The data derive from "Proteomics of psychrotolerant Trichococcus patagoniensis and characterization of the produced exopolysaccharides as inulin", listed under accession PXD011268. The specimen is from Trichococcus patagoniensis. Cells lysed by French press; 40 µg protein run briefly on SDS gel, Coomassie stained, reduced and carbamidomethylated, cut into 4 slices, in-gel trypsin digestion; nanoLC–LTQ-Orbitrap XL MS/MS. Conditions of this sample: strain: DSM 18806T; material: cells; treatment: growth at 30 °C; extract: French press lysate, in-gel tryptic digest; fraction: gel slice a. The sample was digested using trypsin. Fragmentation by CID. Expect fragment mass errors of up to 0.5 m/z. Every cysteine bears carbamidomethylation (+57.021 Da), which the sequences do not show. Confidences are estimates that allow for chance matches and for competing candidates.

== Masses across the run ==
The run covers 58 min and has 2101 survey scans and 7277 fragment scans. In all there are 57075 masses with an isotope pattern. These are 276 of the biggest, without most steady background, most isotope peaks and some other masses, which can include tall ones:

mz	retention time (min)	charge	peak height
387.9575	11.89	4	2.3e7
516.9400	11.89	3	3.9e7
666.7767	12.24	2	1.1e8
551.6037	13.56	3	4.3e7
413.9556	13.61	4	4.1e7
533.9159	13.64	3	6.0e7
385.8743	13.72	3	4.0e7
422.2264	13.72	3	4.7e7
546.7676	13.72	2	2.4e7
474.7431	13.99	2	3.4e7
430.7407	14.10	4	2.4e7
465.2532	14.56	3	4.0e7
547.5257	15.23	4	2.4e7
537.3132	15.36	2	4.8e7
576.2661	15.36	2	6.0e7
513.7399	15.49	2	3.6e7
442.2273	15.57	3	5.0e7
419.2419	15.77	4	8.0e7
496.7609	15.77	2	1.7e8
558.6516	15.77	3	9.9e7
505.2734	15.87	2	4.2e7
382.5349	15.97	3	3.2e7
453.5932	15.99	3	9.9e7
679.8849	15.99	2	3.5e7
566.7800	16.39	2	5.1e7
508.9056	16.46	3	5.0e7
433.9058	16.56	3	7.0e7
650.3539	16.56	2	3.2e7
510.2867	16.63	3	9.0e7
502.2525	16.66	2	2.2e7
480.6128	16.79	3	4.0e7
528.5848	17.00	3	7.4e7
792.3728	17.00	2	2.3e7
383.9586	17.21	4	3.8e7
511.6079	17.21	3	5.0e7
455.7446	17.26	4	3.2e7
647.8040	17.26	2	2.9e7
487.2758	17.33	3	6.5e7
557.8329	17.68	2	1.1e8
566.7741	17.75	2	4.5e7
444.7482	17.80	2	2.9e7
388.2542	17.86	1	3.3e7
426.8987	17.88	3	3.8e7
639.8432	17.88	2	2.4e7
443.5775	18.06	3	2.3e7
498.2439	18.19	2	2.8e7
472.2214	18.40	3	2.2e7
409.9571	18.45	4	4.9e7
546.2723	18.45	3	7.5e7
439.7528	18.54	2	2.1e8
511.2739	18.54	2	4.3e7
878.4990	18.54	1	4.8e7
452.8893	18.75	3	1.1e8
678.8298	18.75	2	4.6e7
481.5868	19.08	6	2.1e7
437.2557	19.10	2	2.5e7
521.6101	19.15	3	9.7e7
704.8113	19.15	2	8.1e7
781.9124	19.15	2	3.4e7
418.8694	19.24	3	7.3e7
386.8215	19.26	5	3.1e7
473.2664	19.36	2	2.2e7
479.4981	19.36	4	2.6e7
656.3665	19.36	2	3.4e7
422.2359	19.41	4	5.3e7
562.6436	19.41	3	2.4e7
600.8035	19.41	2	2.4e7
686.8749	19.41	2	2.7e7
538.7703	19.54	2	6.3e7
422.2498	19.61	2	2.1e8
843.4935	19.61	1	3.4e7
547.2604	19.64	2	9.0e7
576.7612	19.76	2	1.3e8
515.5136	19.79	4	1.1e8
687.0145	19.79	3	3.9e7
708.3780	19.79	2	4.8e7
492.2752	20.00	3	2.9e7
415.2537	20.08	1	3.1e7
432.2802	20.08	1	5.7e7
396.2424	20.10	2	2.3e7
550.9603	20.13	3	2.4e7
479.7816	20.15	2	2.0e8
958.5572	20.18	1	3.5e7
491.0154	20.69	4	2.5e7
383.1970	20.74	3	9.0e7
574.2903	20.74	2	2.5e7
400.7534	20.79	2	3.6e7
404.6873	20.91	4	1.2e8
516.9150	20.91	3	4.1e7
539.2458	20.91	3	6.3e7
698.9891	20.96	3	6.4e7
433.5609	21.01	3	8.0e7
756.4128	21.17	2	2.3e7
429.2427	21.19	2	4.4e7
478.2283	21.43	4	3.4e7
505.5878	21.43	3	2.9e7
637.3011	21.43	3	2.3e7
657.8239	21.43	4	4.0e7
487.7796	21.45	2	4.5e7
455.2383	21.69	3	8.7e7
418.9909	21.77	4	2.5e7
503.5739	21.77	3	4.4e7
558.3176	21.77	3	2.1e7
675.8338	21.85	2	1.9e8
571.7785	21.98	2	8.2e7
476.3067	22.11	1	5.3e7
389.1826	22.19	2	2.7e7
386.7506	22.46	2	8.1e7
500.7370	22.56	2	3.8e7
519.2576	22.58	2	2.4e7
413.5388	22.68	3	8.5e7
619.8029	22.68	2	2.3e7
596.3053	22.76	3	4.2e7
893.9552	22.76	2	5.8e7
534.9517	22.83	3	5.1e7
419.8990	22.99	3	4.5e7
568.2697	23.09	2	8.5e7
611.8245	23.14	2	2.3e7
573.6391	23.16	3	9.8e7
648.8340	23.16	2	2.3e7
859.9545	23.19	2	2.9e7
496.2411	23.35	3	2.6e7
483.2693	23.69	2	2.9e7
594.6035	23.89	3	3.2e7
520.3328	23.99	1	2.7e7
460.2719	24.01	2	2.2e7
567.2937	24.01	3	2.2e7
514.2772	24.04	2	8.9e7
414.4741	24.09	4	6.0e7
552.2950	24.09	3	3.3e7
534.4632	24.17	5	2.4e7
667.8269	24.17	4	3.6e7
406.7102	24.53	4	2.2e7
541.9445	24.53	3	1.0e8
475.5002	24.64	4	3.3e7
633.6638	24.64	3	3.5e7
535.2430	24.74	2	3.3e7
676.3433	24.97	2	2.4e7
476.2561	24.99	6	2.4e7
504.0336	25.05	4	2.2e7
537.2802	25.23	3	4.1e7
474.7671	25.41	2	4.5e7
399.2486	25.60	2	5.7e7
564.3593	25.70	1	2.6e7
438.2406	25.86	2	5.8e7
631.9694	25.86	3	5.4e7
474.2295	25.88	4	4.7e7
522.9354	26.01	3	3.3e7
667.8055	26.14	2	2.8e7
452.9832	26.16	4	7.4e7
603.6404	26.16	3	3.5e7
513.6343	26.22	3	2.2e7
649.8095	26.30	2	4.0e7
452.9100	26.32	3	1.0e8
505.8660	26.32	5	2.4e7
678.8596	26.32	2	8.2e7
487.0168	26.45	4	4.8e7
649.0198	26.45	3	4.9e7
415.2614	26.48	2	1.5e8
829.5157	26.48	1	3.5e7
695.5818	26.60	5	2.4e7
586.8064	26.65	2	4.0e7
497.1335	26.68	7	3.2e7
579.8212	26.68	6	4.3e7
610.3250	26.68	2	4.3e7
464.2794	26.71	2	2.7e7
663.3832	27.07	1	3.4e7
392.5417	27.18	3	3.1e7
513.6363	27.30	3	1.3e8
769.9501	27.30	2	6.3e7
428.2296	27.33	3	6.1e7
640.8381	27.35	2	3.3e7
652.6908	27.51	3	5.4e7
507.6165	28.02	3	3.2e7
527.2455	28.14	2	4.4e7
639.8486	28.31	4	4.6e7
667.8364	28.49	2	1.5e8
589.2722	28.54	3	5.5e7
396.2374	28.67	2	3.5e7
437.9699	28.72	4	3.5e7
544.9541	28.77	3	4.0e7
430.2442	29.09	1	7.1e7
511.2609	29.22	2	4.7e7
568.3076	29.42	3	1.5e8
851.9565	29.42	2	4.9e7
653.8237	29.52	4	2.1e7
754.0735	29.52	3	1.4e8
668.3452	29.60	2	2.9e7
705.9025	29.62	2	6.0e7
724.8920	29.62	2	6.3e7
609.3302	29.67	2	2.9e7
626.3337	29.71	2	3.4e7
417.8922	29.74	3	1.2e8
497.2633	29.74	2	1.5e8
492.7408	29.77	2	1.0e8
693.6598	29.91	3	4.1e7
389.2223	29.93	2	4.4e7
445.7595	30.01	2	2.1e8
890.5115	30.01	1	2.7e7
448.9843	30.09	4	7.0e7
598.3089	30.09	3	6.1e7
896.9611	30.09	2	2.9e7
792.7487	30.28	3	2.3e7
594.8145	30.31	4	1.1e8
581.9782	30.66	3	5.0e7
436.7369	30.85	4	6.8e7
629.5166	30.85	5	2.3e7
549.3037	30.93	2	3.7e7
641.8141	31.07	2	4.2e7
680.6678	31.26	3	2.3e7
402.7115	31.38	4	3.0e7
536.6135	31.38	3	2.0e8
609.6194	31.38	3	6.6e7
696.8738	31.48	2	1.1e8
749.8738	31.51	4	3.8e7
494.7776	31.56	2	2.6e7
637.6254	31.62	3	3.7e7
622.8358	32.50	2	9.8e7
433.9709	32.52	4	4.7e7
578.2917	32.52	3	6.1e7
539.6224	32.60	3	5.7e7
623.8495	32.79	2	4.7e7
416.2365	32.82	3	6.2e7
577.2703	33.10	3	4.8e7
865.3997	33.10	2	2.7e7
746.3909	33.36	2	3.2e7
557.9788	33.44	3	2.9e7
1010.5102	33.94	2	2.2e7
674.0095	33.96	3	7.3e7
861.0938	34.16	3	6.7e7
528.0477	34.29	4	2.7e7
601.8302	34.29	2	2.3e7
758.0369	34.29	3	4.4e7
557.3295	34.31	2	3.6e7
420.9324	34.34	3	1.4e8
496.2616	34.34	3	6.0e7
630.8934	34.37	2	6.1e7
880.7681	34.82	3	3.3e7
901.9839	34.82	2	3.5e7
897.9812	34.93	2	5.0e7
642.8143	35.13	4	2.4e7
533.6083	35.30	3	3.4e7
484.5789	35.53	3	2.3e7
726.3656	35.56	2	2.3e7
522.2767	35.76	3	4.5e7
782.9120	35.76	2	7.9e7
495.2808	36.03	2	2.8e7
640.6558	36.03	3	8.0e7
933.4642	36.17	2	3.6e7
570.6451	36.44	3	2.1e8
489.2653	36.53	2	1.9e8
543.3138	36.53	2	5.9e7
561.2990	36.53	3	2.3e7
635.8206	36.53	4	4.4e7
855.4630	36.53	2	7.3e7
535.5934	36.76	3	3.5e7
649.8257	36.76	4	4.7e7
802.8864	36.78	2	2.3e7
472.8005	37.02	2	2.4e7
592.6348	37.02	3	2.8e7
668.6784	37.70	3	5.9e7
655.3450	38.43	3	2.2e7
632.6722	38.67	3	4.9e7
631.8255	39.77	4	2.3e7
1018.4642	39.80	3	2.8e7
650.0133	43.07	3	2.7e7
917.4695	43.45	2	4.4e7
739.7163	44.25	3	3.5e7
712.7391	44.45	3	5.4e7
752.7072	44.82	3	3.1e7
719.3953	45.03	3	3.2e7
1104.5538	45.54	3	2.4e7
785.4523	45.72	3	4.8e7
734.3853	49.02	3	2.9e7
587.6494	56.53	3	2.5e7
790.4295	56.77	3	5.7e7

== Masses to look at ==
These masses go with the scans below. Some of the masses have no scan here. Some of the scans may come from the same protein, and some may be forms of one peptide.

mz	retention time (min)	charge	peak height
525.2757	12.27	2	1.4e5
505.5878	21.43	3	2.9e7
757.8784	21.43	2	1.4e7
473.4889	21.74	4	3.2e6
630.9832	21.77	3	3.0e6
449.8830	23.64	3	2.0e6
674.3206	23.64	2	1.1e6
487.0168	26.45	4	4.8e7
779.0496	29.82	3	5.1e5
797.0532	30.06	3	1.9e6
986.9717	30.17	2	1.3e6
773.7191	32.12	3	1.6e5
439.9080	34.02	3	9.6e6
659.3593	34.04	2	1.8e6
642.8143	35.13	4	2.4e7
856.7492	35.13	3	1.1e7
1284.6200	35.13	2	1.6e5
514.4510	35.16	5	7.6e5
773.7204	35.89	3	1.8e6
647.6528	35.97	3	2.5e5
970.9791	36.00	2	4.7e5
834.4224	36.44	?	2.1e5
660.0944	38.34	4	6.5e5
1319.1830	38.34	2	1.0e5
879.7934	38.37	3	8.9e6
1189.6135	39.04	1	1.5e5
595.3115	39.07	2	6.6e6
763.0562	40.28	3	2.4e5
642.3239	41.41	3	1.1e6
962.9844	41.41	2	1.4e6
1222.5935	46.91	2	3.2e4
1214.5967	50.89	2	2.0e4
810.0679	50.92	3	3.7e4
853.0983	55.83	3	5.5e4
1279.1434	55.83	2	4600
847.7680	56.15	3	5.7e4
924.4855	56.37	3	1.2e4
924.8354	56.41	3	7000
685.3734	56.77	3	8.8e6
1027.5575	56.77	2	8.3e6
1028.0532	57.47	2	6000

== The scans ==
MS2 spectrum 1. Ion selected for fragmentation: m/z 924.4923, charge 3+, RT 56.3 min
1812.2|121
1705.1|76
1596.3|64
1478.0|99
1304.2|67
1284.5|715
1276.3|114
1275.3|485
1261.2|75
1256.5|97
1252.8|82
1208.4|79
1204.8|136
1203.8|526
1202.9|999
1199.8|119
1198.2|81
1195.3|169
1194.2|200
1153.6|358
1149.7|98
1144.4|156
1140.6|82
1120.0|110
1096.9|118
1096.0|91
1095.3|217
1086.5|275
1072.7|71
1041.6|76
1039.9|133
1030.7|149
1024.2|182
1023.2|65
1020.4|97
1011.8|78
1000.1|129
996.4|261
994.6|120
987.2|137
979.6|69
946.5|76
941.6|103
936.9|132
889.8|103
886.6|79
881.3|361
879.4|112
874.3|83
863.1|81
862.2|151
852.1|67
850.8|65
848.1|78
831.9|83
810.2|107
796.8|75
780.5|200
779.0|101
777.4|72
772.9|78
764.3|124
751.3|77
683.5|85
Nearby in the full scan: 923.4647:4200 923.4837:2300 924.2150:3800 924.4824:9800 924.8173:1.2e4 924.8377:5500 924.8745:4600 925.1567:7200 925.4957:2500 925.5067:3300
Possible identities:
1. AQPTYRN(+0.98)SEITTSILTITSNIVYGK [possible, 50%]
2. AQ(+0.98)PTYRNSEITTSILTITSNIVYGK [unlikely, 35%]
Localization is not certain.
Protein: Formate acetyltransferase (C8U37_10680, A0A2T5IM95), if the peptide is right
Labelled peaks for the first candidate: 780.5 y7 | 796.8 y15-H2O^2 | 881.3 y8 | 889.8 b16^2 | 936.9 b17-H2O^2 | 946.5 b17^2 | 994.6 y9 | 996.4 b18^2 | 1020.4 a9 | 1039.9 b19^2 | 1095.3 y10 | 1144.4 b10-NH3 or b21-H2O^2 | 1153.6 b21^2 | 1194.2 b22-H2O^2 | 1202.9 b22^2 | 1208.4 y11 | 1284.5 b23^2 | 1304.2 b24-H2O^2

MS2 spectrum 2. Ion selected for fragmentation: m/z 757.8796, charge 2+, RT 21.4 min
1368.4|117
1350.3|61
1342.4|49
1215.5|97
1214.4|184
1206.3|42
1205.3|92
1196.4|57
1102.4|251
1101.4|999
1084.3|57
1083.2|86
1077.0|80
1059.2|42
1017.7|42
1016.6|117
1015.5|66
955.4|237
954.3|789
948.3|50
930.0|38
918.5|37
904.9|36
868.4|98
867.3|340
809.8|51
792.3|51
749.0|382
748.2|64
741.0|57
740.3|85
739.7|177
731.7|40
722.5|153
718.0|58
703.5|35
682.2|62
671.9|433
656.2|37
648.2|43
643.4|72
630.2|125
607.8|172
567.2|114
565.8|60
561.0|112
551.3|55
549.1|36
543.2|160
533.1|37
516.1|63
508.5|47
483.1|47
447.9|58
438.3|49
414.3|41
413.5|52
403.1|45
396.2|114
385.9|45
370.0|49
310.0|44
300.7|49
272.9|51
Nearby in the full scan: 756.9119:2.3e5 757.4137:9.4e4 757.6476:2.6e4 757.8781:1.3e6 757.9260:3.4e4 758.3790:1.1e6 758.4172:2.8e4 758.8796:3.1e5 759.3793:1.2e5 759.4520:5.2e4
Possible identities:
1. ATGALFSGQDEKYK [confident, 99%]
Protein: Formate acetyltransferase (C8U37_10680, A0A2T5IM95)
Labelled peaks: 272.9 a4 | 310.0 y2 | 396.2 b5-H2O | 533.1 a6 | 543.2 b6-H2O | 549.1 y4-H2O | 551.3 y9^2 | 561.0 b6 | 567.2 y4 | 607.8 y10^2 | 630.2 b7-H2O | 648.2 b7 | 671.9 y12^2 | 682.2 y5 | 722.5 y13^2 | 749.0 precursor-H2O^2 | 792.3 y6-H2O | 867.3 y7 | 868.4 y7+i | 948.3 b10 | 954.3 y8 | 955.4 y8+i | 1059.2 b11-H2O | 1083.2 y9-H2O | 1101.4 y9 | 1102.4 y9+i | 1196.4 y10-H2O | 1205.3 b12 | 1206.3 b12+i | 1214.4 y10 | 1215.5 y10+i | 1342.4 y12 | 1350.3 b13-H2O | 1368.4 b13

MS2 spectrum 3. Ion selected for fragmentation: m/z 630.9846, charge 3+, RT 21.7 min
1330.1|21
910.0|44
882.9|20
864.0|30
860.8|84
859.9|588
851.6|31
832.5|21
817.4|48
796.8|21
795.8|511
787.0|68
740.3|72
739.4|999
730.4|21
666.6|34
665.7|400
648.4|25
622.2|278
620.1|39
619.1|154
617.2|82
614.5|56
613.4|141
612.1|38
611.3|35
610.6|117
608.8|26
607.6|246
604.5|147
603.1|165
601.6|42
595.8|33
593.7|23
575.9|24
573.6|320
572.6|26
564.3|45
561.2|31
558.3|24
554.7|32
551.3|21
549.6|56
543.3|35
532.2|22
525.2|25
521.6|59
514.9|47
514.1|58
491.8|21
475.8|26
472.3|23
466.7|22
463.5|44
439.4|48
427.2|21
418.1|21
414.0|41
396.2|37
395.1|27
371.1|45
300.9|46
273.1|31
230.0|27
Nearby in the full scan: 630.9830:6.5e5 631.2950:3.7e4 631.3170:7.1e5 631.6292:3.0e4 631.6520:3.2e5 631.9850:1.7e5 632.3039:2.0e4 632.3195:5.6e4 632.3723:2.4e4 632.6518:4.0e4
Against scan 2, the neutral mass is about 376.19 Da heavier. The peaks in common include scan 2's b6 and b7. Moved by the same mass, divided by the ion's charge: that scan's y9^2 to 739.4 (y12^2 here), y10^2 to 795.8 (y13^2 here), y12^2 to 859.9 (y15^2 here).
Possible identities:
1. ATGALFSGQDEKYKGYR [confident, 99%]
Protein: Formate acetyltransferase (C8U37_10680, A0A2T5IM95)
Labelled peaks: 395.1 y3 | 543.3 b6-H2O | 561.2 b6 | 573.6 y15^3 | 603.1 b12^2 | 607.6 y16^3 | 613.4 y10-H2O^2 | 622.2 y10^2 | 648.4 b7 | 665.7 y11^2 | 739.4 y12^2 | 795.8 y13^2 | 859.9 y15^2

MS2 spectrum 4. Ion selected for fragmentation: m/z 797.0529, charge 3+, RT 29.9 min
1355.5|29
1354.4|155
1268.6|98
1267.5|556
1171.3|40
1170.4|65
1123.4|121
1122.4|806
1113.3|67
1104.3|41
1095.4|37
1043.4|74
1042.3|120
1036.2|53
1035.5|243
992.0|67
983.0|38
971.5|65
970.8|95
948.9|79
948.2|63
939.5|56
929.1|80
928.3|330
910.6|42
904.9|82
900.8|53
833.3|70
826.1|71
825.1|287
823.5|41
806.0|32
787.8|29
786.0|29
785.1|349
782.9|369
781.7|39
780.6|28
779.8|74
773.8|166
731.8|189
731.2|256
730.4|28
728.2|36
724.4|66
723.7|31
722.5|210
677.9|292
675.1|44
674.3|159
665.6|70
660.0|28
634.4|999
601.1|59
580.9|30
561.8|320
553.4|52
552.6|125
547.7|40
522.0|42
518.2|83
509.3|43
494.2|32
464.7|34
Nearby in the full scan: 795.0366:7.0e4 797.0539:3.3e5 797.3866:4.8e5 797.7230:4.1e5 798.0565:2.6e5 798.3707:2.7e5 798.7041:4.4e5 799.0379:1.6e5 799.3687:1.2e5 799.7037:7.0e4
Possible identities:
1. GYREAFTPLSPGANPSYSSPYK [confident, 99%]
Protein: Formate acetyltransferase (C8U37_10680, A0A2T5IM95)
Labelled peaks: 494.2 y4 | 518.2 b9^2 | 561.8 b10^2 | 634.4 y12^2 | 674.3 b13^2 | 677.9 y13^2 | 722.5 b14-H2O^2 | 724.4 b6 | 731.2 b14^2 | 773.8 y15-H2O^2 | 779.8 b15^2 | 782.9 y15^2 | 823.5 b16^2 | 825.1 b7 or y16-NH3^2 | 833.3 y16^2 | 904.9 b17^2 | 928.3 y8 | 992.0 b19^2 | 1035.5 b9 | 1042.3 y9 | 1043.4 y9+i | 1095.4 y10-H2O | 1104.3 b10-H2O | 1122.4 b10 | 1123.4 b10+i | 1170.4 y11 | 1171.3 y11+i | 1267.5 y12 | 1268.6 y12+i | 1354.4 y13 | 1355.5 y13+i

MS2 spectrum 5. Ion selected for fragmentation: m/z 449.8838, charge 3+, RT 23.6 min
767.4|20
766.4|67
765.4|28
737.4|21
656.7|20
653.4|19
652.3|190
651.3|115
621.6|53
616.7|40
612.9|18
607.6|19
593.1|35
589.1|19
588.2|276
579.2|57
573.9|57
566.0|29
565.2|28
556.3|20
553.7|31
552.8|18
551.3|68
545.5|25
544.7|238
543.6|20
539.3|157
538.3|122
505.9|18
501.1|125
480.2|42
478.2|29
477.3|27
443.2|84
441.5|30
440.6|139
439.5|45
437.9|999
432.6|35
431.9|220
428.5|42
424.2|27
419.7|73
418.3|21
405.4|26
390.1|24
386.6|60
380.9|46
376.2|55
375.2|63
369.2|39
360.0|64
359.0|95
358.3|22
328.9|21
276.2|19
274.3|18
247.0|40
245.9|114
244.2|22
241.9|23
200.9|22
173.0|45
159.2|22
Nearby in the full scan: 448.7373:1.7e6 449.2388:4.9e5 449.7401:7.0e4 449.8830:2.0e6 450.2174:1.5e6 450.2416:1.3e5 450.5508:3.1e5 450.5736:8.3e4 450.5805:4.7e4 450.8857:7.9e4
Possible identities:
1. DGSSYTWAVHPK [confident, 99%]
Protein: Formate acetyltransferase (C8U37_10680, A0A2T5IM95)
Labelled peaks: 173.0 b2 | 244.2 y2 | 480.2 y4 | 501.1 y8^2 | 544.7 y9^2 | 551.3 y5 | 588.2 y10^2 | 737.4 y6

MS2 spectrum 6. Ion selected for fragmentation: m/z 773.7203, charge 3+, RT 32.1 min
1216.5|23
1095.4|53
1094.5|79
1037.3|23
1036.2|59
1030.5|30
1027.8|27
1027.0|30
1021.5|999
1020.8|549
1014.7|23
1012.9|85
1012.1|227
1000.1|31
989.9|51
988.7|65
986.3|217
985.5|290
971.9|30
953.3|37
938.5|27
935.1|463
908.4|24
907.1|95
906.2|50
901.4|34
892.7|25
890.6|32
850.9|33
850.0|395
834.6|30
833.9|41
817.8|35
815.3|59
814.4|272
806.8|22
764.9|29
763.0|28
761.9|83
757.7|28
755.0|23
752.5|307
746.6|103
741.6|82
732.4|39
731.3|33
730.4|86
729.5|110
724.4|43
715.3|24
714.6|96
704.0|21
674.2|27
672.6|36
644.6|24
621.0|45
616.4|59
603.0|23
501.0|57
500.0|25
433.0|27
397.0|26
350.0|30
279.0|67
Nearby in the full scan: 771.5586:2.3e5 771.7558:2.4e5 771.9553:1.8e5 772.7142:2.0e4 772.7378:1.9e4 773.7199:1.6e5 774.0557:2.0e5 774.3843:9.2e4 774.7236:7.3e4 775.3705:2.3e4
Possible identities:
1. MM(+15.99)ATGIAGIGLATDSM(+15.99)SAVKYAK [likely, 70%]
2. M(+15.99)MATGIAGIGLATDSM(+15.99)SAVKYAK [unlikely, 25%]
Localization is not certain.
Protein: Formate acetyltransferase (C8U37_10680, A0A2T5IM95)
Labelled peaks for the first candidate: 279.0 b2 | 350.0 b3 | 704.0 b15^2 | 729.5 y14^2 | 814.4 y16^2 | 850.0 y17^2 | 901.4 b10-H2O | 935.1 y19^2 | 985.5 y20^2 | 1012.1 y21-H2O^2 | 1012.9 y21-NH3^2 | 1020.8 y21^2 | 1216.5 y11

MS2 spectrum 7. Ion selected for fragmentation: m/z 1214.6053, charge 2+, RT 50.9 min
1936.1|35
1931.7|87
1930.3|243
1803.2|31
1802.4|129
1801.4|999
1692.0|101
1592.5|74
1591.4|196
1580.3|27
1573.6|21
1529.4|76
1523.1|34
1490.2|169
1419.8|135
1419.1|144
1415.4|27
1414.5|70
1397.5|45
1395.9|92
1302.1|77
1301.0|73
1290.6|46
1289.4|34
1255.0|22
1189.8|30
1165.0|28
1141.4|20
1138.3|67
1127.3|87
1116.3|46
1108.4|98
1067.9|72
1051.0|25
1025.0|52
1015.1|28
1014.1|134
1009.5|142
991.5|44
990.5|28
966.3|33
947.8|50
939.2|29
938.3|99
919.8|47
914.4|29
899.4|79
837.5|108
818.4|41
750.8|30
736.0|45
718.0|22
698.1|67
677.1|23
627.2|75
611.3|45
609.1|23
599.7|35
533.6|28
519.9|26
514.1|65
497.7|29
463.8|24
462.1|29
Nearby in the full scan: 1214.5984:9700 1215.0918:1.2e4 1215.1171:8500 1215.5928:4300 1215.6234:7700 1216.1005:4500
Possible identities:
1. VIDGLEPITAEYLDYDTLMEK [confident, 99%]
Protein: Formate acetyltransferase (C8U37_10680, A0A2T5IM95)
Labelled peaks: 519.9 y4 | 609.1 b6-H2O | 627.2 b6 | 736.0 y6 | 837.5 b8 | 899.4 y7 | 938.3 b9 | 939.2 b9+i | 991.5 b10-H2O | 1009.5 b10 | 1014.1 y8 | 1015.1 y8+i | 1051.0 y18^2 | 1108.4 y19^2 | 1127.3 y9 | 1138.3 b11 | 1165.0 y20^2 | 1290.6 y10 | 1414.5 b13 | 1415.4 b13+i | 1490.2 y12 | 1573.6 y13-H2O | 1591.4 y13 | 1592.5 y13+i | 1801.4 y15 | 1802.4 y15+i

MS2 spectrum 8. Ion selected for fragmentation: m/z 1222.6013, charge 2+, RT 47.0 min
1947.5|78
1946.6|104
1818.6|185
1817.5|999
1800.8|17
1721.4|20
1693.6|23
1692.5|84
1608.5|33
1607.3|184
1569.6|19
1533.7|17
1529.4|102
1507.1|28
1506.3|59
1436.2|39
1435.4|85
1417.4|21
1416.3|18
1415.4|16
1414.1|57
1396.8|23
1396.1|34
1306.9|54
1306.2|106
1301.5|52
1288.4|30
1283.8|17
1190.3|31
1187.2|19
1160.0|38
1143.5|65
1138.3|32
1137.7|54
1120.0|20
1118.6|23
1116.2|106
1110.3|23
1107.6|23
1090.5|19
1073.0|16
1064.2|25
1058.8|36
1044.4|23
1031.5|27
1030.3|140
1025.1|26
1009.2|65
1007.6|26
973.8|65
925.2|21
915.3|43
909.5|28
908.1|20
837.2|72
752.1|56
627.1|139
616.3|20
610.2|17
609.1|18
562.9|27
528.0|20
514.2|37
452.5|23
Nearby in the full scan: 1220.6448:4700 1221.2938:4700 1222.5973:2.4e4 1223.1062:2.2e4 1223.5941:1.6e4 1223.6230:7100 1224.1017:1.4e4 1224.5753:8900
Relative to scan 7, the neutral mass is about 15.99 Da heavier. Recurring here: scan 7's b6, b8, b10 and b11. Shifted by that mass: that scan's y6 to 752.1, y7 to 915.3, y8 to 1030.3, y10 to 1306.2, y12 to 1506.3.
Possible identities:
1. VIDGLEPITAEYLDYDTLM(+15.99)EK [confident, 99%]
Protein: Formate acetyltransferase (C8U37_10680, A0A2T5IM95)
Labelled peaks: 609.1 b6-H2O | 627.1 b6 | 752.1 y6 | 837.2 b8 | 915.3 y7 | 973.8 y16^2 | 1009.2 b10 | 1030.3 y8 | 1058.8 y18^2 | 1110.3 a11 | 1116.2 y19^2 | 1138.3 b11 | 1288.4 y10-H2O | 1301.5 b12 | 1306.2 y10 | 1417.4 y11-H2O | 1435.4 y11 | 1506.3 y12 | 1507.1 y12+i | 1529.4 b14 | 1607.3 y13 | 1608.5 y13+i | 1692.5 b15 | 1693.6 b15+i | 1817.5 y15 | 1818.6 y15+i | 1946.6 y16 | 1947.5 y16+i

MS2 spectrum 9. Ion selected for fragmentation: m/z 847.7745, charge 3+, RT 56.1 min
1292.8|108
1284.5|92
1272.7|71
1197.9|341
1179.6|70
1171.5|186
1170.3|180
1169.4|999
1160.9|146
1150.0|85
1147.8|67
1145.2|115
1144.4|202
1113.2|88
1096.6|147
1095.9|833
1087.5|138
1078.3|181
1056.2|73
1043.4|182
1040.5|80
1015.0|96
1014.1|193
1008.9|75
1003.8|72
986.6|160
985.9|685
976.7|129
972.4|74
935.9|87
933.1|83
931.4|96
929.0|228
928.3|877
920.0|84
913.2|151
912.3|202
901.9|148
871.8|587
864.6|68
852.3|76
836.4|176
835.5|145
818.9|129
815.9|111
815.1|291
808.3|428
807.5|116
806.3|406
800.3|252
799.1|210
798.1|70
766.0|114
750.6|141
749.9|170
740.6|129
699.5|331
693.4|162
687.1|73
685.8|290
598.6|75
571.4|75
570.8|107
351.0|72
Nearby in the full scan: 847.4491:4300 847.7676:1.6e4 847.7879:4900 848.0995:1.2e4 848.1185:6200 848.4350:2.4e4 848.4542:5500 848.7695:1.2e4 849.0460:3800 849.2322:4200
Possible identities:
1. ALGKESDVQIENLTMLLDGYFGK [confident, 99%]
Protein: Formate acetyltransferase (C8U37_10680, A0A2T5IM95)
Labelled peaks: 699.5 b13^2 | 749.9 b14^2 | 750.6 y13^2 | 799.1 y7 | 800.3 b8 | 806.3 b15-H2O^2 | 871.8 b16^2 or y15^2 | 912.3 y8 | 913.2 y8+i | 928.3 b9 or b17^2 | 985.9 b18^2 | 1043.4 y9 | 1095.9 b20^2 | 1144.4 y10 | 1145.2 y10+i | 1169.4 b21^2 | 1179.6 y21^2 | 1197.9 b22^2 | 1284.5 b12

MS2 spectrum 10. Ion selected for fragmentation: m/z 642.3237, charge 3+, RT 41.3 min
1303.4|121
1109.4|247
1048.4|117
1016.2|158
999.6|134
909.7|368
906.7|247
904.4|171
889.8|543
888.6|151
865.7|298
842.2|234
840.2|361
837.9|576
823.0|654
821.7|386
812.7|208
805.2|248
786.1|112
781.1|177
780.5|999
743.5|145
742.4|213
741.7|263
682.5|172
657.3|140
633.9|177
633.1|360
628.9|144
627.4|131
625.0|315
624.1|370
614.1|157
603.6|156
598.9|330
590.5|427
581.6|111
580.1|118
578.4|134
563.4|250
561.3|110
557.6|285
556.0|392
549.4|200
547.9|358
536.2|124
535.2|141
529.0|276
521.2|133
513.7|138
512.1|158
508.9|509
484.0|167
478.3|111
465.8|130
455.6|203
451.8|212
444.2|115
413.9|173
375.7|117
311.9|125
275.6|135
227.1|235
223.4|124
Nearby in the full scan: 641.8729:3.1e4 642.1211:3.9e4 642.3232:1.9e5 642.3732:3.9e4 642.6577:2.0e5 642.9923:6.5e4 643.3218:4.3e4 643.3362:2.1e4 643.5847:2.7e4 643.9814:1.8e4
Possible identities:
1. MMATGIAGIGLATDSMSAVK [probable, 90%]
Protein: Formate acetyltransferase (C8U37_10680, A0A2T5IM95)
Labelled peaks: 311.9 y6^2 | 508.9 b11^2 | 512.1 y10^2 | 535.2 y5 | 805.2 b17^2 | 840.2 b18^2 | 889.8 b19^2 | 909.7 y9

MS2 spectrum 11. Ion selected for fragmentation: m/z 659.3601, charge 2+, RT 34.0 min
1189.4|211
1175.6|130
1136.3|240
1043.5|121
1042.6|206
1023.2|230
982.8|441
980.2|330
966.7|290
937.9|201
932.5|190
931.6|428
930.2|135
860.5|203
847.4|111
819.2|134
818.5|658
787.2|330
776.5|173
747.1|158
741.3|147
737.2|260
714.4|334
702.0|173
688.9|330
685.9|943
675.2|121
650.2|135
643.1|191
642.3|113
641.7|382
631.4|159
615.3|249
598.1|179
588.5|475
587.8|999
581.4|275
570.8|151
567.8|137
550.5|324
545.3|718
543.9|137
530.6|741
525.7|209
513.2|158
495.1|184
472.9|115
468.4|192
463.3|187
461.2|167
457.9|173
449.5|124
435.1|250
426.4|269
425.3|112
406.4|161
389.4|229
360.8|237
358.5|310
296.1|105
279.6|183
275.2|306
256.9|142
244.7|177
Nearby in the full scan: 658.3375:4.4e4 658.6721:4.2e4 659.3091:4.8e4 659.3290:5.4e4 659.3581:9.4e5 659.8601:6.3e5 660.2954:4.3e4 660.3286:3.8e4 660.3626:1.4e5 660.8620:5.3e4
Possible identities:
1. AADEIADMLIKK [confident, 99%]
Protein: Formate acetyltransferase (C8U37_10680, A0A2T5IM95)
Labelled peaks: 275.2 y2 | 588.5 y10^2 | 650.2 precursor-H2O^2 | 818.5 y7 | 931.6 y8 | 932.5 y8+i | 1042.6 y9-H2O | 1175.6 y10

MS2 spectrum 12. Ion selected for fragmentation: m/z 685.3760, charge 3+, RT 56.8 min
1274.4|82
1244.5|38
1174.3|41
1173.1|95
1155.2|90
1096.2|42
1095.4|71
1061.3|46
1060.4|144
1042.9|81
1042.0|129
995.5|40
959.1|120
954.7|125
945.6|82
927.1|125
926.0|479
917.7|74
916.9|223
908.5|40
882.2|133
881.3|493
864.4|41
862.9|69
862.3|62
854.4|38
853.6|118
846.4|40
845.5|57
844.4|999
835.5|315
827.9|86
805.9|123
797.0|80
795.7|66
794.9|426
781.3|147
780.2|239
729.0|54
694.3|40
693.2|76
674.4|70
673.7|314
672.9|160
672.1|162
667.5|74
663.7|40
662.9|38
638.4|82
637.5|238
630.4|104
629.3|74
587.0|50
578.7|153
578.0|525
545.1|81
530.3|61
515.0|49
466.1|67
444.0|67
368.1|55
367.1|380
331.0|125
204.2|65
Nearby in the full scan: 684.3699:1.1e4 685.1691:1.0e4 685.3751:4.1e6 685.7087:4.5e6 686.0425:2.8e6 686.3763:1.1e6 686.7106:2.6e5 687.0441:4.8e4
Possible identities:
1. NSEITTSILTITSNIVYGK [confident, 99%]
Protein: Formate acetyltransferase (C8U37_10680, A0A2T5IM95)
Labelled peaks: 331.0 b3 | 367.1 y3 | 368.1 y3+i | 444.0 b4 | 466.1 y4 | 545.1 b5 | 578.0 b11-H2O^2 | 693.2 y6 | 694.3 y6+i | 780.2 y7 | 781.3 y7+i | 794.9 b15^2 | 797.0 y15-H2O^2 | 805.9 y15^2 | 835.5 b16-H2O^2 | 844.4 b16^2 | 862.3 y16^2 | 864.4 y8-NH3 | 881.3 y8 | 882.2 y8+i | 916.9 b17-H2O^2 | 926.0 b17^2 | 945.6 b18-H2O^2 | 954.7 b18^2 | 1060.4 b10 | 1061.3 b10+i | 1095.4 y10

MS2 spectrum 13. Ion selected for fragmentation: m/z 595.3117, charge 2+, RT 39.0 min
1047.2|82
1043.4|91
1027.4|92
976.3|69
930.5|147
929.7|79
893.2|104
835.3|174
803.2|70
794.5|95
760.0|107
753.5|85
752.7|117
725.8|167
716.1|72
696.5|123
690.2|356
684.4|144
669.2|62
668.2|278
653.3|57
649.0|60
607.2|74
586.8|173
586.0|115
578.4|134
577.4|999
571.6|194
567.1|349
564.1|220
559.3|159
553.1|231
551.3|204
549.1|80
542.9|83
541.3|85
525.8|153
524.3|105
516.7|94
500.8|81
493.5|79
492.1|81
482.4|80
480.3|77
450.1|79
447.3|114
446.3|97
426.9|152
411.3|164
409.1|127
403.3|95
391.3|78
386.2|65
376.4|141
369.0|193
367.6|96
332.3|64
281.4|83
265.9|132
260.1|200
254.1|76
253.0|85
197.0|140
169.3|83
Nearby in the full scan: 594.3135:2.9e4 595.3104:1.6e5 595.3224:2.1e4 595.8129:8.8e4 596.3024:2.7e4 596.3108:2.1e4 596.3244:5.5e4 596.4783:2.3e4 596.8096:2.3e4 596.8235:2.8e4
Possible identities:
1. AADEIADMLIK [confident, 98%]
Protein: Formate acetyltransferase (C8U37_10680, A0A2T5IM95)
Labelled peaks: 260.1 y2 | 369.0 b4-H2O | 482.4 b5-H2O | 524.3 y9^2 | 668.2 b7-H2O | 669.2 b7-H2O+i | 690.2 y6 | 930.5 b9 | 1043.4 b10

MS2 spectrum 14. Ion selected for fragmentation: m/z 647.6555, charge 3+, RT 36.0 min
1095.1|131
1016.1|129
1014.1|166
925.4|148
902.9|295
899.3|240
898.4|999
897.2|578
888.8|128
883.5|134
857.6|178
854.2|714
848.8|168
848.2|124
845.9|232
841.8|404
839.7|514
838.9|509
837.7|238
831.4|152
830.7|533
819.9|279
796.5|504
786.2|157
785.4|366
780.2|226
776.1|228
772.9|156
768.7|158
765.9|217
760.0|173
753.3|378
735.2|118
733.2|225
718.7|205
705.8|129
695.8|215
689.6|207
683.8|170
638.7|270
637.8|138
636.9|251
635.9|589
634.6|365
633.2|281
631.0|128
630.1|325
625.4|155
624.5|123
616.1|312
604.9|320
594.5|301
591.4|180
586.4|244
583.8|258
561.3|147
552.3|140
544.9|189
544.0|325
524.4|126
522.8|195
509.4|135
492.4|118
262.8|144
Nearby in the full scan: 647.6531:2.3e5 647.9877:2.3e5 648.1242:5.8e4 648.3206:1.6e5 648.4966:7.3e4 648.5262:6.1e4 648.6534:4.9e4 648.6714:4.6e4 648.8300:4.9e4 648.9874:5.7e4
Possible identities:
1. MMATGIAGIGLATDSM(+15.99)SAVK [confident, 99%]
Protein: Formate acetyltransferase (C8U37_10680, A0A2T5IM95)
Labelled peaks: 544.0 b12^2 | 604.9 y12^2 | 633.2 y13^2 | 695.8 b15^2 | 733.2 b8 | 735.2 y7-H2O | 753.3 y7 | 839.7 y18^2 | 848.2 b18^2 | 854.2 y8 | 898.4 b19^2 | 925.4 y9

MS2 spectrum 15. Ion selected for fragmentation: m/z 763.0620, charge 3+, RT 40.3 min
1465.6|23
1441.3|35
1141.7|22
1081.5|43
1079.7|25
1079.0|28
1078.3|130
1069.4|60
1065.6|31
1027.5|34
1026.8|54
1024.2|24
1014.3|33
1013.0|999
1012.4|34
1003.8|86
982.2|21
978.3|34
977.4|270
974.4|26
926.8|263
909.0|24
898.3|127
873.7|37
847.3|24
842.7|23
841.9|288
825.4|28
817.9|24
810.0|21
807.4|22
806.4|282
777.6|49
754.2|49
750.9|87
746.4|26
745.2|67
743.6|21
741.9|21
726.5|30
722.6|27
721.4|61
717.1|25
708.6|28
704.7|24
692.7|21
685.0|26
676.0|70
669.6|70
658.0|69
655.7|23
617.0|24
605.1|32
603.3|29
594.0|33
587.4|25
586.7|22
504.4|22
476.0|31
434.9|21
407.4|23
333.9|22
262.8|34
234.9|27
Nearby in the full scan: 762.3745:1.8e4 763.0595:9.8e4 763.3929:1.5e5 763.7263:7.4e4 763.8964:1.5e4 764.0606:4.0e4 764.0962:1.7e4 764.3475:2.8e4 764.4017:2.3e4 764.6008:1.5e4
Possible identities:
1. MMATGIAGIGLATDSMSAVKYAK [probable, 90%]
Protein: Formate acetyltransferase (C8U37_10680, A0A2T5IM95)
Labelled peaks: 234.9 a2 | 262.8 b2 | 333.9 b3 | 434.9 b4 | 605.1 b6 | 658.0 b7-H2O | 676.0 b7 | 692.7 y13^2 | 721.4 y14^2 | 806.4 y16^2 | 841.9 y17^2 | 898.3 y18^2 | 926.8 y19^2 | 977.4 y20^2 | 1003.8 y21-H2O^2 | 1013.0 y21^2 | 1078.3 y22^2

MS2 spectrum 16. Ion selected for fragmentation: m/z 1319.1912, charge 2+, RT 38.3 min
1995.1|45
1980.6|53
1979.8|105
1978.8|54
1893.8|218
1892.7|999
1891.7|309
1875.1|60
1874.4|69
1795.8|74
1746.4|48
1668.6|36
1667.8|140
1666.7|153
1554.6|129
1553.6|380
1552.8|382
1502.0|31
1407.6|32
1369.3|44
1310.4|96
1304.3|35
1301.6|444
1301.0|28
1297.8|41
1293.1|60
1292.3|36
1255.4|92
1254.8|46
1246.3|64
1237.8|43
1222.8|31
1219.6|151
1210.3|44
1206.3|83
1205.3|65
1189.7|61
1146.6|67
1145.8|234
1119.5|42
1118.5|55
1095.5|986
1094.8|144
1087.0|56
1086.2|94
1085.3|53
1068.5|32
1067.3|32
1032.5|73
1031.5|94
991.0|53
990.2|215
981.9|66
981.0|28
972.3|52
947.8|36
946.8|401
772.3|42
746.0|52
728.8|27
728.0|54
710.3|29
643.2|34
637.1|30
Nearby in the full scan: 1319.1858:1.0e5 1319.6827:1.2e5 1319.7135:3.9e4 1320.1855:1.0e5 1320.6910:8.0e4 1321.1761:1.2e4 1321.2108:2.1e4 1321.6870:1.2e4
Possible identities:
1. EAFTPLSPGANPSYSSPYKGALAALK [confident, 99%]
Protein: Formate acetyltransferase (C8U37_10680, A0A2T5IM95)
Labelled peaks: 643.2 y7 | 946.8 y19^2 | 990.2 y20^2 | 1031.5 y10 | 1032.5 y10+i | 1067.3 b11-H2O | 1068.5 b11-NH3 | 1085.3 b11 | 1086.2 y22-H2O^2 | 1095.5 y22^2 | 1118.5 y11 | 1119.5 y11+i | 1145.8 y23^2 | 1219.6 y24^2 | 1254.8 y25^2 | 1310.4 precursor-H2O^2 | 1552.8 y15 | 1553.6 y15+i | 1666.7 y16 | 1667.8 y16+i | 1891.7 y19 | 1978.8 y20

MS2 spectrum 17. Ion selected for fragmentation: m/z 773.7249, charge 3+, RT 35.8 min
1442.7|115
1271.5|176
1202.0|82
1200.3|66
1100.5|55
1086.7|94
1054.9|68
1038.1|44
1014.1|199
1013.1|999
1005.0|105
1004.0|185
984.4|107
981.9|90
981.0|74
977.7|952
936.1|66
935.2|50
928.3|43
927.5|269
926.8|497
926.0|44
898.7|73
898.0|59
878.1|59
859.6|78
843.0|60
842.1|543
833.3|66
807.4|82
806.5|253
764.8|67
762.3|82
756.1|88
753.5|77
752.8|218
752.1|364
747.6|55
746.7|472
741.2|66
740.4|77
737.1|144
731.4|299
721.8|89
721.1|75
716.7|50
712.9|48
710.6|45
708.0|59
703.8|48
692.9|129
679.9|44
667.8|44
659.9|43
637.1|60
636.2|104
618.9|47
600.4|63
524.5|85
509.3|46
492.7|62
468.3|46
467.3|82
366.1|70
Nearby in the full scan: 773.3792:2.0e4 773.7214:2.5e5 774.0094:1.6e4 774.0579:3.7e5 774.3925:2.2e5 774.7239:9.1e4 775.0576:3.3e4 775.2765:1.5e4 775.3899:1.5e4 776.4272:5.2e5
Compared with scan 15, this peptide measures about 31.99 Da heavier. Shared peaks include that scan's y13^2, y14^2, y16^2, y17^2, y18^2, y19^2, y20^2 and y21^2. Shifted by that mass: scan 15's b3 to 366.1, b4 to 467.3.
Possible identities:
1. M(+15.99)M(+15.99)ATGIAGIGLATDSMSAVKYAK [confident, 99%]
Protein: Formate acetyltransferase (C8U37_10680, A0A2T5IM95)
Labelled peaks: 366.1 b3 | 467.3 b4 | 492.7 y9^2 | 509.3 y4 | 524.5 b11^2 | 636.2 y12^2 | 692.9 y13^2 | 721.8 y14^2 | 806.5 y16^2 | 842.1 y17^2 | 898.7 y18^2 | 926.8 y19^2 | 935.2 b10 | 977.7 y20^2 | 984.4 y9 | 1004.0 y21-H2O^2 | 1013.1 y21^2 | 1086.7 y22^2 | 1271.5 y12

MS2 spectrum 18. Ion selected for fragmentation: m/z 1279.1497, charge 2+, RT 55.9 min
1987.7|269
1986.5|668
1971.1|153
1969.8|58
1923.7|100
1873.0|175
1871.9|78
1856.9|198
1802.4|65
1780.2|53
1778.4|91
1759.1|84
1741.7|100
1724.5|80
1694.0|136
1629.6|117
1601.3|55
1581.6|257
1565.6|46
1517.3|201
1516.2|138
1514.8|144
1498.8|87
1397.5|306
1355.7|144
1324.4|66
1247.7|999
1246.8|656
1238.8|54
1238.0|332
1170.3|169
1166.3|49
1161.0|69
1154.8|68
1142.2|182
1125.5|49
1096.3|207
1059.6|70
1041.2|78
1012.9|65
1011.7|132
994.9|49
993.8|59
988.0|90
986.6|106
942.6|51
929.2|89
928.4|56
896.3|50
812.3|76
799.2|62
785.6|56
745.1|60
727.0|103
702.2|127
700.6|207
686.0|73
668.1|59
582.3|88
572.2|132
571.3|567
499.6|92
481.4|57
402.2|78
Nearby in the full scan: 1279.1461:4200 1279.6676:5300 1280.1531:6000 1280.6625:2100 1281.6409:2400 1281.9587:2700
Possible identities:
1. ALGKESDVQIENLTM(+15.99)LLDGYFGK [confident, 99%]
Protein: Formate acetyltransferase (C8U37_10680, A0A2T5IM95)
Labelled peaks: 571.3 y5 | 572.2 y5+i | 668.1 y6-H2O | 686.0 y6 | 799.2 y7 | 928.4 b9 | 929.2 y16^2 | 986.6 y17^2 | 993.8 b18^2 | 1170.3 b11 | 1397.5 b13 | 1498.8 b14 | 1629.6 y14 | 1741.7 b16-NH3 | 1856.9 y16 | 1871.9 b17 | 1969.8 b18-NH3 | 1986.5 b18

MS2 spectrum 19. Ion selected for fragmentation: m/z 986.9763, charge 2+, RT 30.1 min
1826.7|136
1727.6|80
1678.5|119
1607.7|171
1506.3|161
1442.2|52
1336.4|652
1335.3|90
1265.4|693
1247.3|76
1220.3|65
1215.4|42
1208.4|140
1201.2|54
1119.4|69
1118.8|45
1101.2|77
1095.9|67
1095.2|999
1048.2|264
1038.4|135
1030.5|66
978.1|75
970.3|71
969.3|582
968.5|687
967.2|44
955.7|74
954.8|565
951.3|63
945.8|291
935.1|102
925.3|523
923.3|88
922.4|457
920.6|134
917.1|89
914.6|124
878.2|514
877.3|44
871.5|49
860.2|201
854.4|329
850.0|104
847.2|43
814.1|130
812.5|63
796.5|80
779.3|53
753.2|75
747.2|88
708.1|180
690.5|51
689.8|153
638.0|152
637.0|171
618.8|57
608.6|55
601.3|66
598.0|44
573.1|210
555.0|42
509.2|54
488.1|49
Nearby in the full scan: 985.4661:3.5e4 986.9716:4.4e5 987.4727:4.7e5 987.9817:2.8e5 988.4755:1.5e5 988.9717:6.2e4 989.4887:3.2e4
Possible identities:
1. M(+31.99)MATGIAGIGLATDSM(+15.99)SAVK [possible, 45%]
2. MM(+31.99)ATGIAGIGLATDSM(+15.99)SAVK [possible, 40%]
Localization is not certain.
Protein: Formate acetyltransferase (C8U37_10680, A0A2T5IM95)
Labelled peaks for the first candidate: 637.0 b6 | 708.1 b7 | 747.2 b8-H2O | 753.2 y7 | 850.0 a9 | 854.4 y8 | 860.2 b9-H2O | 878.2 b9 | 917.1 b10-H2O | 925.3 y9 | 935.1 b10 | 1030.5 b11-H2O | 1038.4 y10 | 1048.2 b11 | 1095.2 y11 | 1101.2 b12-H2O | 1119.4 b12 | 1208.4 y12 | 1220.3 b13 | 1247.3 y13-H2O | 1265.4 y13 | 1335.3 b14 | 1336.4 y14 | 1607.7 y17 | 1678.5 y18 | 1727.6 b18 | 1826.7 b19

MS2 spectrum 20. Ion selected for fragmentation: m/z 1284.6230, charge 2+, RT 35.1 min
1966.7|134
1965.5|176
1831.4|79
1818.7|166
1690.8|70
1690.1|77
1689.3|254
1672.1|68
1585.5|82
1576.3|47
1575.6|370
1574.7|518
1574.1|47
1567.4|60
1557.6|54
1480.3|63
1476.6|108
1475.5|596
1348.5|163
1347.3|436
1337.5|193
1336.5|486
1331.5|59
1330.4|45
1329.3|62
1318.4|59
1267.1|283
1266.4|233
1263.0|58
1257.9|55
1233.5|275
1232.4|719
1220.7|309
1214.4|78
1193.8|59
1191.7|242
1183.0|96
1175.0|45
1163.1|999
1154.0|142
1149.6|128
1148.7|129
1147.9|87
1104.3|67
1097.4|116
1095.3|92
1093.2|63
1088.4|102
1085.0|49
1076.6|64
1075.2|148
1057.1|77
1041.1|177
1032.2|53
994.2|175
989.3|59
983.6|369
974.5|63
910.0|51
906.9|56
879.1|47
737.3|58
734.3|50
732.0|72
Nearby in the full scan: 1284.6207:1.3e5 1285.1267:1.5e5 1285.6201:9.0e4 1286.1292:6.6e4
Possible identities:
1. SVSTIDFEDVKDGSSYTWAVHPK [confident, 99%]
Protein: Formate acetyltransferase (C8U37_10680, A0A2T5IM95)
Labelled peaks: 737.3 y6 | 879.1 b8 | 983.6 y17^2 | 994.2 b9 | 1041.1 y18^2 | 1075.2 b10-H2O | 1088.4 y9 | 1093.2 b10 | 1097.4 y19^2 | 1147.9 y20^2 | 1163.1 b21^2 | 1191.7 y21^2 | 1214.4 y11-H2O | 1232.4 y11 | 1233.5 y11+i | 1318.4 b12-H2O | 1329.3 y12-H2O | 1336.5 b12 | 1337.5 b12+i | 1347.3 y12 | 1348.5 y12+i | 1475.5 y13 | 1476.6 y13+i | 1557.6 y14-NH3 | 1567.4 b15 | 1574.7 y14 | 1575.6 y14+i | 1818.7 y16

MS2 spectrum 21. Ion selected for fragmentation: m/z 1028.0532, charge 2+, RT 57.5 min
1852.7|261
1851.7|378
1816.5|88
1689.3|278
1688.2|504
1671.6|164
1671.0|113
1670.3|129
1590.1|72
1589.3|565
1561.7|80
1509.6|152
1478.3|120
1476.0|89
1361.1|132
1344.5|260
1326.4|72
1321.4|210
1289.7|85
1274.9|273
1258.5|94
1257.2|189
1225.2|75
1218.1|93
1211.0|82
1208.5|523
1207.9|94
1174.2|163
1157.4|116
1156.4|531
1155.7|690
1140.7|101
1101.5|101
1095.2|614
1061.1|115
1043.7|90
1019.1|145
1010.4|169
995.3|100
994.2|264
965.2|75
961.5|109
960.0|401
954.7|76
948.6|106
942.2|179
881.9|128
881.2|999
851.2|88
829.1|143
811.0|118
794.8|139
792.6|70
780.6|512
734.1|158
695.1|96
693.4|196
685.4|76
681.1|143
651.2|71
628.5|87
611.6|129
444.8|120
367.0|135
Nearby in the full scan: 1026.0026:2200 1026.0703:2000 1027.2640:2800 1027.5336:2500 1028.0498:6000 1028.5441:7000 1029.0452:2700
Compared with scan 12, this peptide measures about 0.99 Da heavier. The peaks in common include that scan's y3, y8 and y10.
Possible identities:
1. N(+0.98)SEITTSILTITSNIVYGK [probable, 95%]
Protein: Formate acetyltransferase (C8U37_10680, A0A2T5IM95)
Labelled peaks: 367.0 y3 | 444.8 b4 | 734.1 b7 | 829.1 b8-H2O | 881.2 y8 | 942.2 b9-H2O | 960.0 b9 | 961.5 y18-H2O^2 | 994.2 y9 | 995.3 y9+i | 1019.1 precursor-H2O^2 | 1061.1 b10 | 1095.2 y10 | 1156.4 b11-H2O | 1174.2 b11 | 1208.5 y11 | 1258.5 b12-NH3 | 1321.4 y12 | 1344.5 b13-H2O | 1509.6 y14 | 1561.7 a15 | 1589.3 b15 | 1671.6 b16-NH3 | 1851.7 b17

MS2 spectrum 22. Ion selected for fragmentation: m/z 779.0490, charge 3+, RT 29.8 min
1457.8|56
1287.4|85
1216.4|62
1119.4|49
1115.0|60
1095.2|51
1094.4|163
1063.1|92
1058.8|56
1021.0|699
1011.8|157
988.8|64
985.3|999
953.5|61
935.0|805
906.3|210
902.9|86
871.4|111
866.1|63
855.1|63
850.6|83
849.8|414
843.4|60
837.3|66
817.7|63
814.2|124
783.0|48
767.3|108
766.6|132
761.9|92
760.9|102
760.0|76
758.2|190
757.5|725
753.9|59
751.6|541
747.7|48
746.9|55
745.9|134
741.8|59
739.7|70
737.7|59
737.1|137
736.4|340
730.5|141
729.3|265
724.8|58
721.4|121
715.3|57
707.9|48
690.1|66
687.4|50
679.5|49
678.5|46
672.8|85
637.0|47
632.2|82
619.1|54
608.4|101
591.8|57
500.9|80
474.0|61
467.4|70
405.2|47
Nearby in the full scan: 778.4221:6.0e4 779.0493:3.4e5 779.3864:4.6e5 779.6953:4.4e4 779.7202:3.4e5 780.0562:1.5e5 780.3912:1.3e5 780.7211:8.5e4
Possible identities:
1. M(+31.99)MATGIAGIGLATDSM(+15.99)SAVKYAK [possible, 45%]
2. MM(+31.99)ATGIAGIGLATDSM(+15.99)SAVKYAK [possible, 40%]
Localization is not certain.
Protein: Formate acetyltransferase (C8U37_10680, A0A2T5IM95)
Labelled peaks for the first candidate: 500.9 y9^2 | 608.4 y5 | 679.5 y6 | 729.3 y14^2 | 766.6 y7 | 849.8 y17^2 | 906.3 y18^2 | 935.0 y19^2 | 985.3 y20^2 | 1021.0 y21^2 | 1119.4 b12 | 1457.8 y14

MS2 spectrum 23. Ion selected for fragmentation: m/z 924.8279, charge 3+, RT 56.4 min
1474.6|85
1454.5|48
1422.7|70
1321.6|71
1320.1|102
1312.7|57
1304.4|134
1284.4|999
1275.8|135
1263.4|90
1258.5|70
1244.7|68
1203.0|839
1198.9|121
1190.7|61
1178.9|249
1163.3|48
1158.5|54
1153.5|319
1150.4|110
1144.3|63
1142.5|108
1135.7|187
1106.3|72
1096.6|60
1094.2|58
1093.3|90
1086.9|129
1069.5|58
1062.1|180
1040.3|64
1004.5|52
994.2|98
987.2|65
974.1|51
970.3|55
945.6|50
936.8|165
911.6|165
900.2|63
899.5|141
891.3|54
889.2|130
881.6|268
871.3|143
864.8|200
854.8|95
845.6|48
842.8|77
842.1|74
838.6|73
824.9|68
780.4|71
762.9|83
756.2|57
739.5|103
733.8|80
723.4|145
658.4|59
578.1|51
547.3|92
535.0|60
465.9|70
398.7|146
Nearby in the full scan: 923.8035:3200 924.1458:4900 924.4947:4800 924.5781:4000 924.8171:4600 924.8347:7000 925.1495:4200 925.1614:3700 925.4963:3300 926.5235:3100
Possible identities:
1. AQPTYRNSEITTSILTITSNIVYGK with an M+2 precursor [possible, 60%]
2. AQPTYRN(+0.98)SEITTSILTITSNIVYGK with an M+1 precursor [unlikely, 35%]
Either deamidation, or the instrument picked a heavier isotope.
Protein: Formate acetyltransferase (C8U37_10680, A0A2T5IM95)
Labelled peaks for the first candidate: 780.4 y7 | 838.6 b15^2 | 881.6 y8 | 889.2 b16^2 | 936.8 b17-H2O^2 | 945.6 b17^2 | 987.2 b18-H2O^2 | 1142.5 b10-H2O | 1144.3 b21-H2O^2 | 1153.5 b21^2 | 1190.7 y11-H2O | 1203.0 b22^2 | 1244.7 b11-NH3 | 1284.4 b23^2 | 1312.7 b24^2

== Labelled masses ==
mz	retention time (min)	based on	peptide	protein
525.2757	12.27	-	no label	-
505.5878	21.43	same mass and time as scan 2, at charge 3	ATGALFSGQDEKYK	Formate acetyltransferase (A0A2T5IM95)
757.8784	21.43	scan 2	ATGALFSGQDEKYK	Formate acetyltransferase (A0A2T5IM95)
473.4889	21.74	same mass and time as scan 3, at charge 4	ATGALFSGQDEKYKGYR	Formate acetyltransferase (A0A2T5IM95)
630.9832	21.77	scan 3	ATGALFSGQDEKYKGYR	Formate acetyltransferase (A0A2T5IM95)
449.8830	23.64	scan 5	DGSSYTWAVHPK	Formate acetyltransferase (A0A2T5IM95)
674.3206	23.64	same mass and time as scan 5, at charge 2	DGSSYTWAVHPK	Formate acetyltransferase (A0A2T5IM95)
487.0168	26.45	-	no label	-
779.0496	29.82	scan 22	M(+31.99)MATGIAGIGLATDSM(+15.99)SAVKYAK (site uncertain)	Formate acetyltransferase (A0A2T5IM95)
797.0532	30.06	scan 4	GYREAFTPLSPGANPSYSSPYK	Formate acetyltransferase (A0A2T5IM95)
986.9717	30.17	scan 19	M(+31.99)MATGIAGIGLATDSM(+15.99)SAVK (site uncertain)	Formate acetyltransferase (A0A2T5IM95)
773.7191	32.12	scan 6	MM(+15.99)ATGIAGIGLATDSM(+15.99)SAVKYAK (site uncertain)	Formate acetyltransferase (A0A2T5IM95)
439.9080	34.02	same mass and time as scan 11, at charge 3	AADEIADMLIKK	Formate acetyltransferase (A0A2T5IM95)
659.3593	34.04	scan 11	AADEIADMLIKK	Formate acetyltransferase (A0A2T5IM95)
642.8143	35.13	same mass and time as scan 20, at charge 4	SVSTIDFEDVKDGSSYTWAVHPK	Formate acetyltransferase (A0A2T5IM95)
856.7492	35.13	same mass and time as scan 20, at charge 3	SVSTIDFEDVKDGSSYTWAVHPK	Formate acetyltransferase (A0A2T5IM95)
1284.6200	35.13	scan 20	SVSTIDFEDVKDGSSYTWAVHPK	Formate acetyltransferase (A0A2T5IM95)
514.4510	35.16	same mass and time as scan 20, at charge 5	SVSTIDFEDVKDGSSYTWAVHPK	Formate acetyltransferase (A0A2T5IM95)
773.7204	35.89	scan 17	M(+15.99)M(+15.99)ATGIAGIGLATDSMSAVKYAK	Formate acetyltransferase (A0A2T5IM95)
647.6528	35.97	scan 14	MMATGIAGIGLATDSM(+15.99)SAVK	Formate acetyltransferase (A0A2T5IM95)
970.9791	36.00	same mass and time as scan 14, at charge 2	MMATGIAGIGLATDSM(+15.99)SAVK	Formate acetyltransferase (A0A2T5IM95)
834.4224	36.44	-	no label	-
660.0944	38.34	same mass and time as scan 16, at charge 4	EAFTPLSPGANPSYSSPYKGALAALK	Formate acetyltransferase (A0A2T5IM95)
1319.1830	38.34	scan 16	EAFTPLSPGANPSYSSPYKGALAALK	Formate acetyltransferase (A0A2T5IM95)
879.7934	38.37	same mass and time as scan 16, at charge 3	EAFTPLSPGANPSYSSPYKGALAALK	Formate acetyltransferase (A0A2T5IM95)
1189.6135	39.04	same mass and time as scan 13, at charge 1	AADEIADMLIK	Formate acetyltransferase (A0A2T5IM95)
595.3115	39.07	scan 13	AADEIADMLIK	Formate acetyltransferase (A0A2T5IM95)
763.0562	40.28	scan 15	MMATGIAGIGLATDSMSAVKYAK	Formate acetyltransferase (A0A2T5IM95)
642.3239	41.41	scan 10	MMATGIAGIGLATDSMSAVK	Formate acetyltransferase (A0A2T5IM95)
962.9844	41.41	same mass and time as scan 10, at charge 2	MMATGIAGIGLATDSMSAVK	Formate acetyltransferase (A0A2T5IM95)
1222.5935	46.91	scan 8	VIDGLEPITAEYLDYDTLM(+15.99)EK	Formate acetyltransferase (A0A2T5IM95)
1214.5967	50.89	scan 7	VIDGLEPITAEYLDYDTLMEK	Formate acetyltransferase (A0A2T5IM95)
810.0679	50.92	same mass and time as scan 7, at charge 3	VIDGLEPITAEYLDYDTLMEK	Formate acetyltransferase (A0A2T5IM95)
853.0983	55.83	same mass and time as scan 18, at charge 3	ALGKESDVQIENLTM(+15.99)LLDGYFGK	Formate acetyltransferase (A0A2T5IM95)
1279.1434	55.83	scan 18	ALGKESDVQIENLTM(+15.99)LLDGYFGK	Formate acetyltransferase (A0A2T5IM95)
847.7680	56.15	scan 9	ALGKESDVQIENLTMLLDGYFGK	Formate acetyltransferase (A0A2T5IM95)
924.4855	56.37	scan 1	AQPTYRN(+0.98)SEITTSILTITSNIVYGK (only a guess)	Formate acetyltransferase (A0A2T5IM95), if the peptide is right
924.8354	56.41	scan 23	AQPTYRNSEITTSILTITSNIVYGK with an M+2 precursor (uncertain)	Formate acetyltransferase (A0A2T5IM95)
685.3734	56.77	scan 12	NSEITTSILTITSNIVYGK	Formate acetyltransferase (A0A2T5IM95)
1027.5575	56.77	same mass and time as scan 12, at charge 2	NSEITTSILTITSNIVYGK	Formate acetyltransferase (A0A2T5IM95)
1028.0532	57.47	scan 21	N(+0.98)SEITTSILTITSNIVYGK	Formate acetyltransferase (A0A2T5IM95)

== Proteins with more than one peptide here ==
- Scans 2, 3, 4, 5, 6, 7, 8, 9, 10, 11, 12, 13, 14, 15, 16, 17, 18, 19, 20, 21, 22 and 23: 14 peptides of Formate acetyltransferase (C8U37_10680, A0A2T5IM95). These scans cover residues 450-470, 513-535, 565-576 and 583-696 of its 756 residues. Scan 1 may belong here too.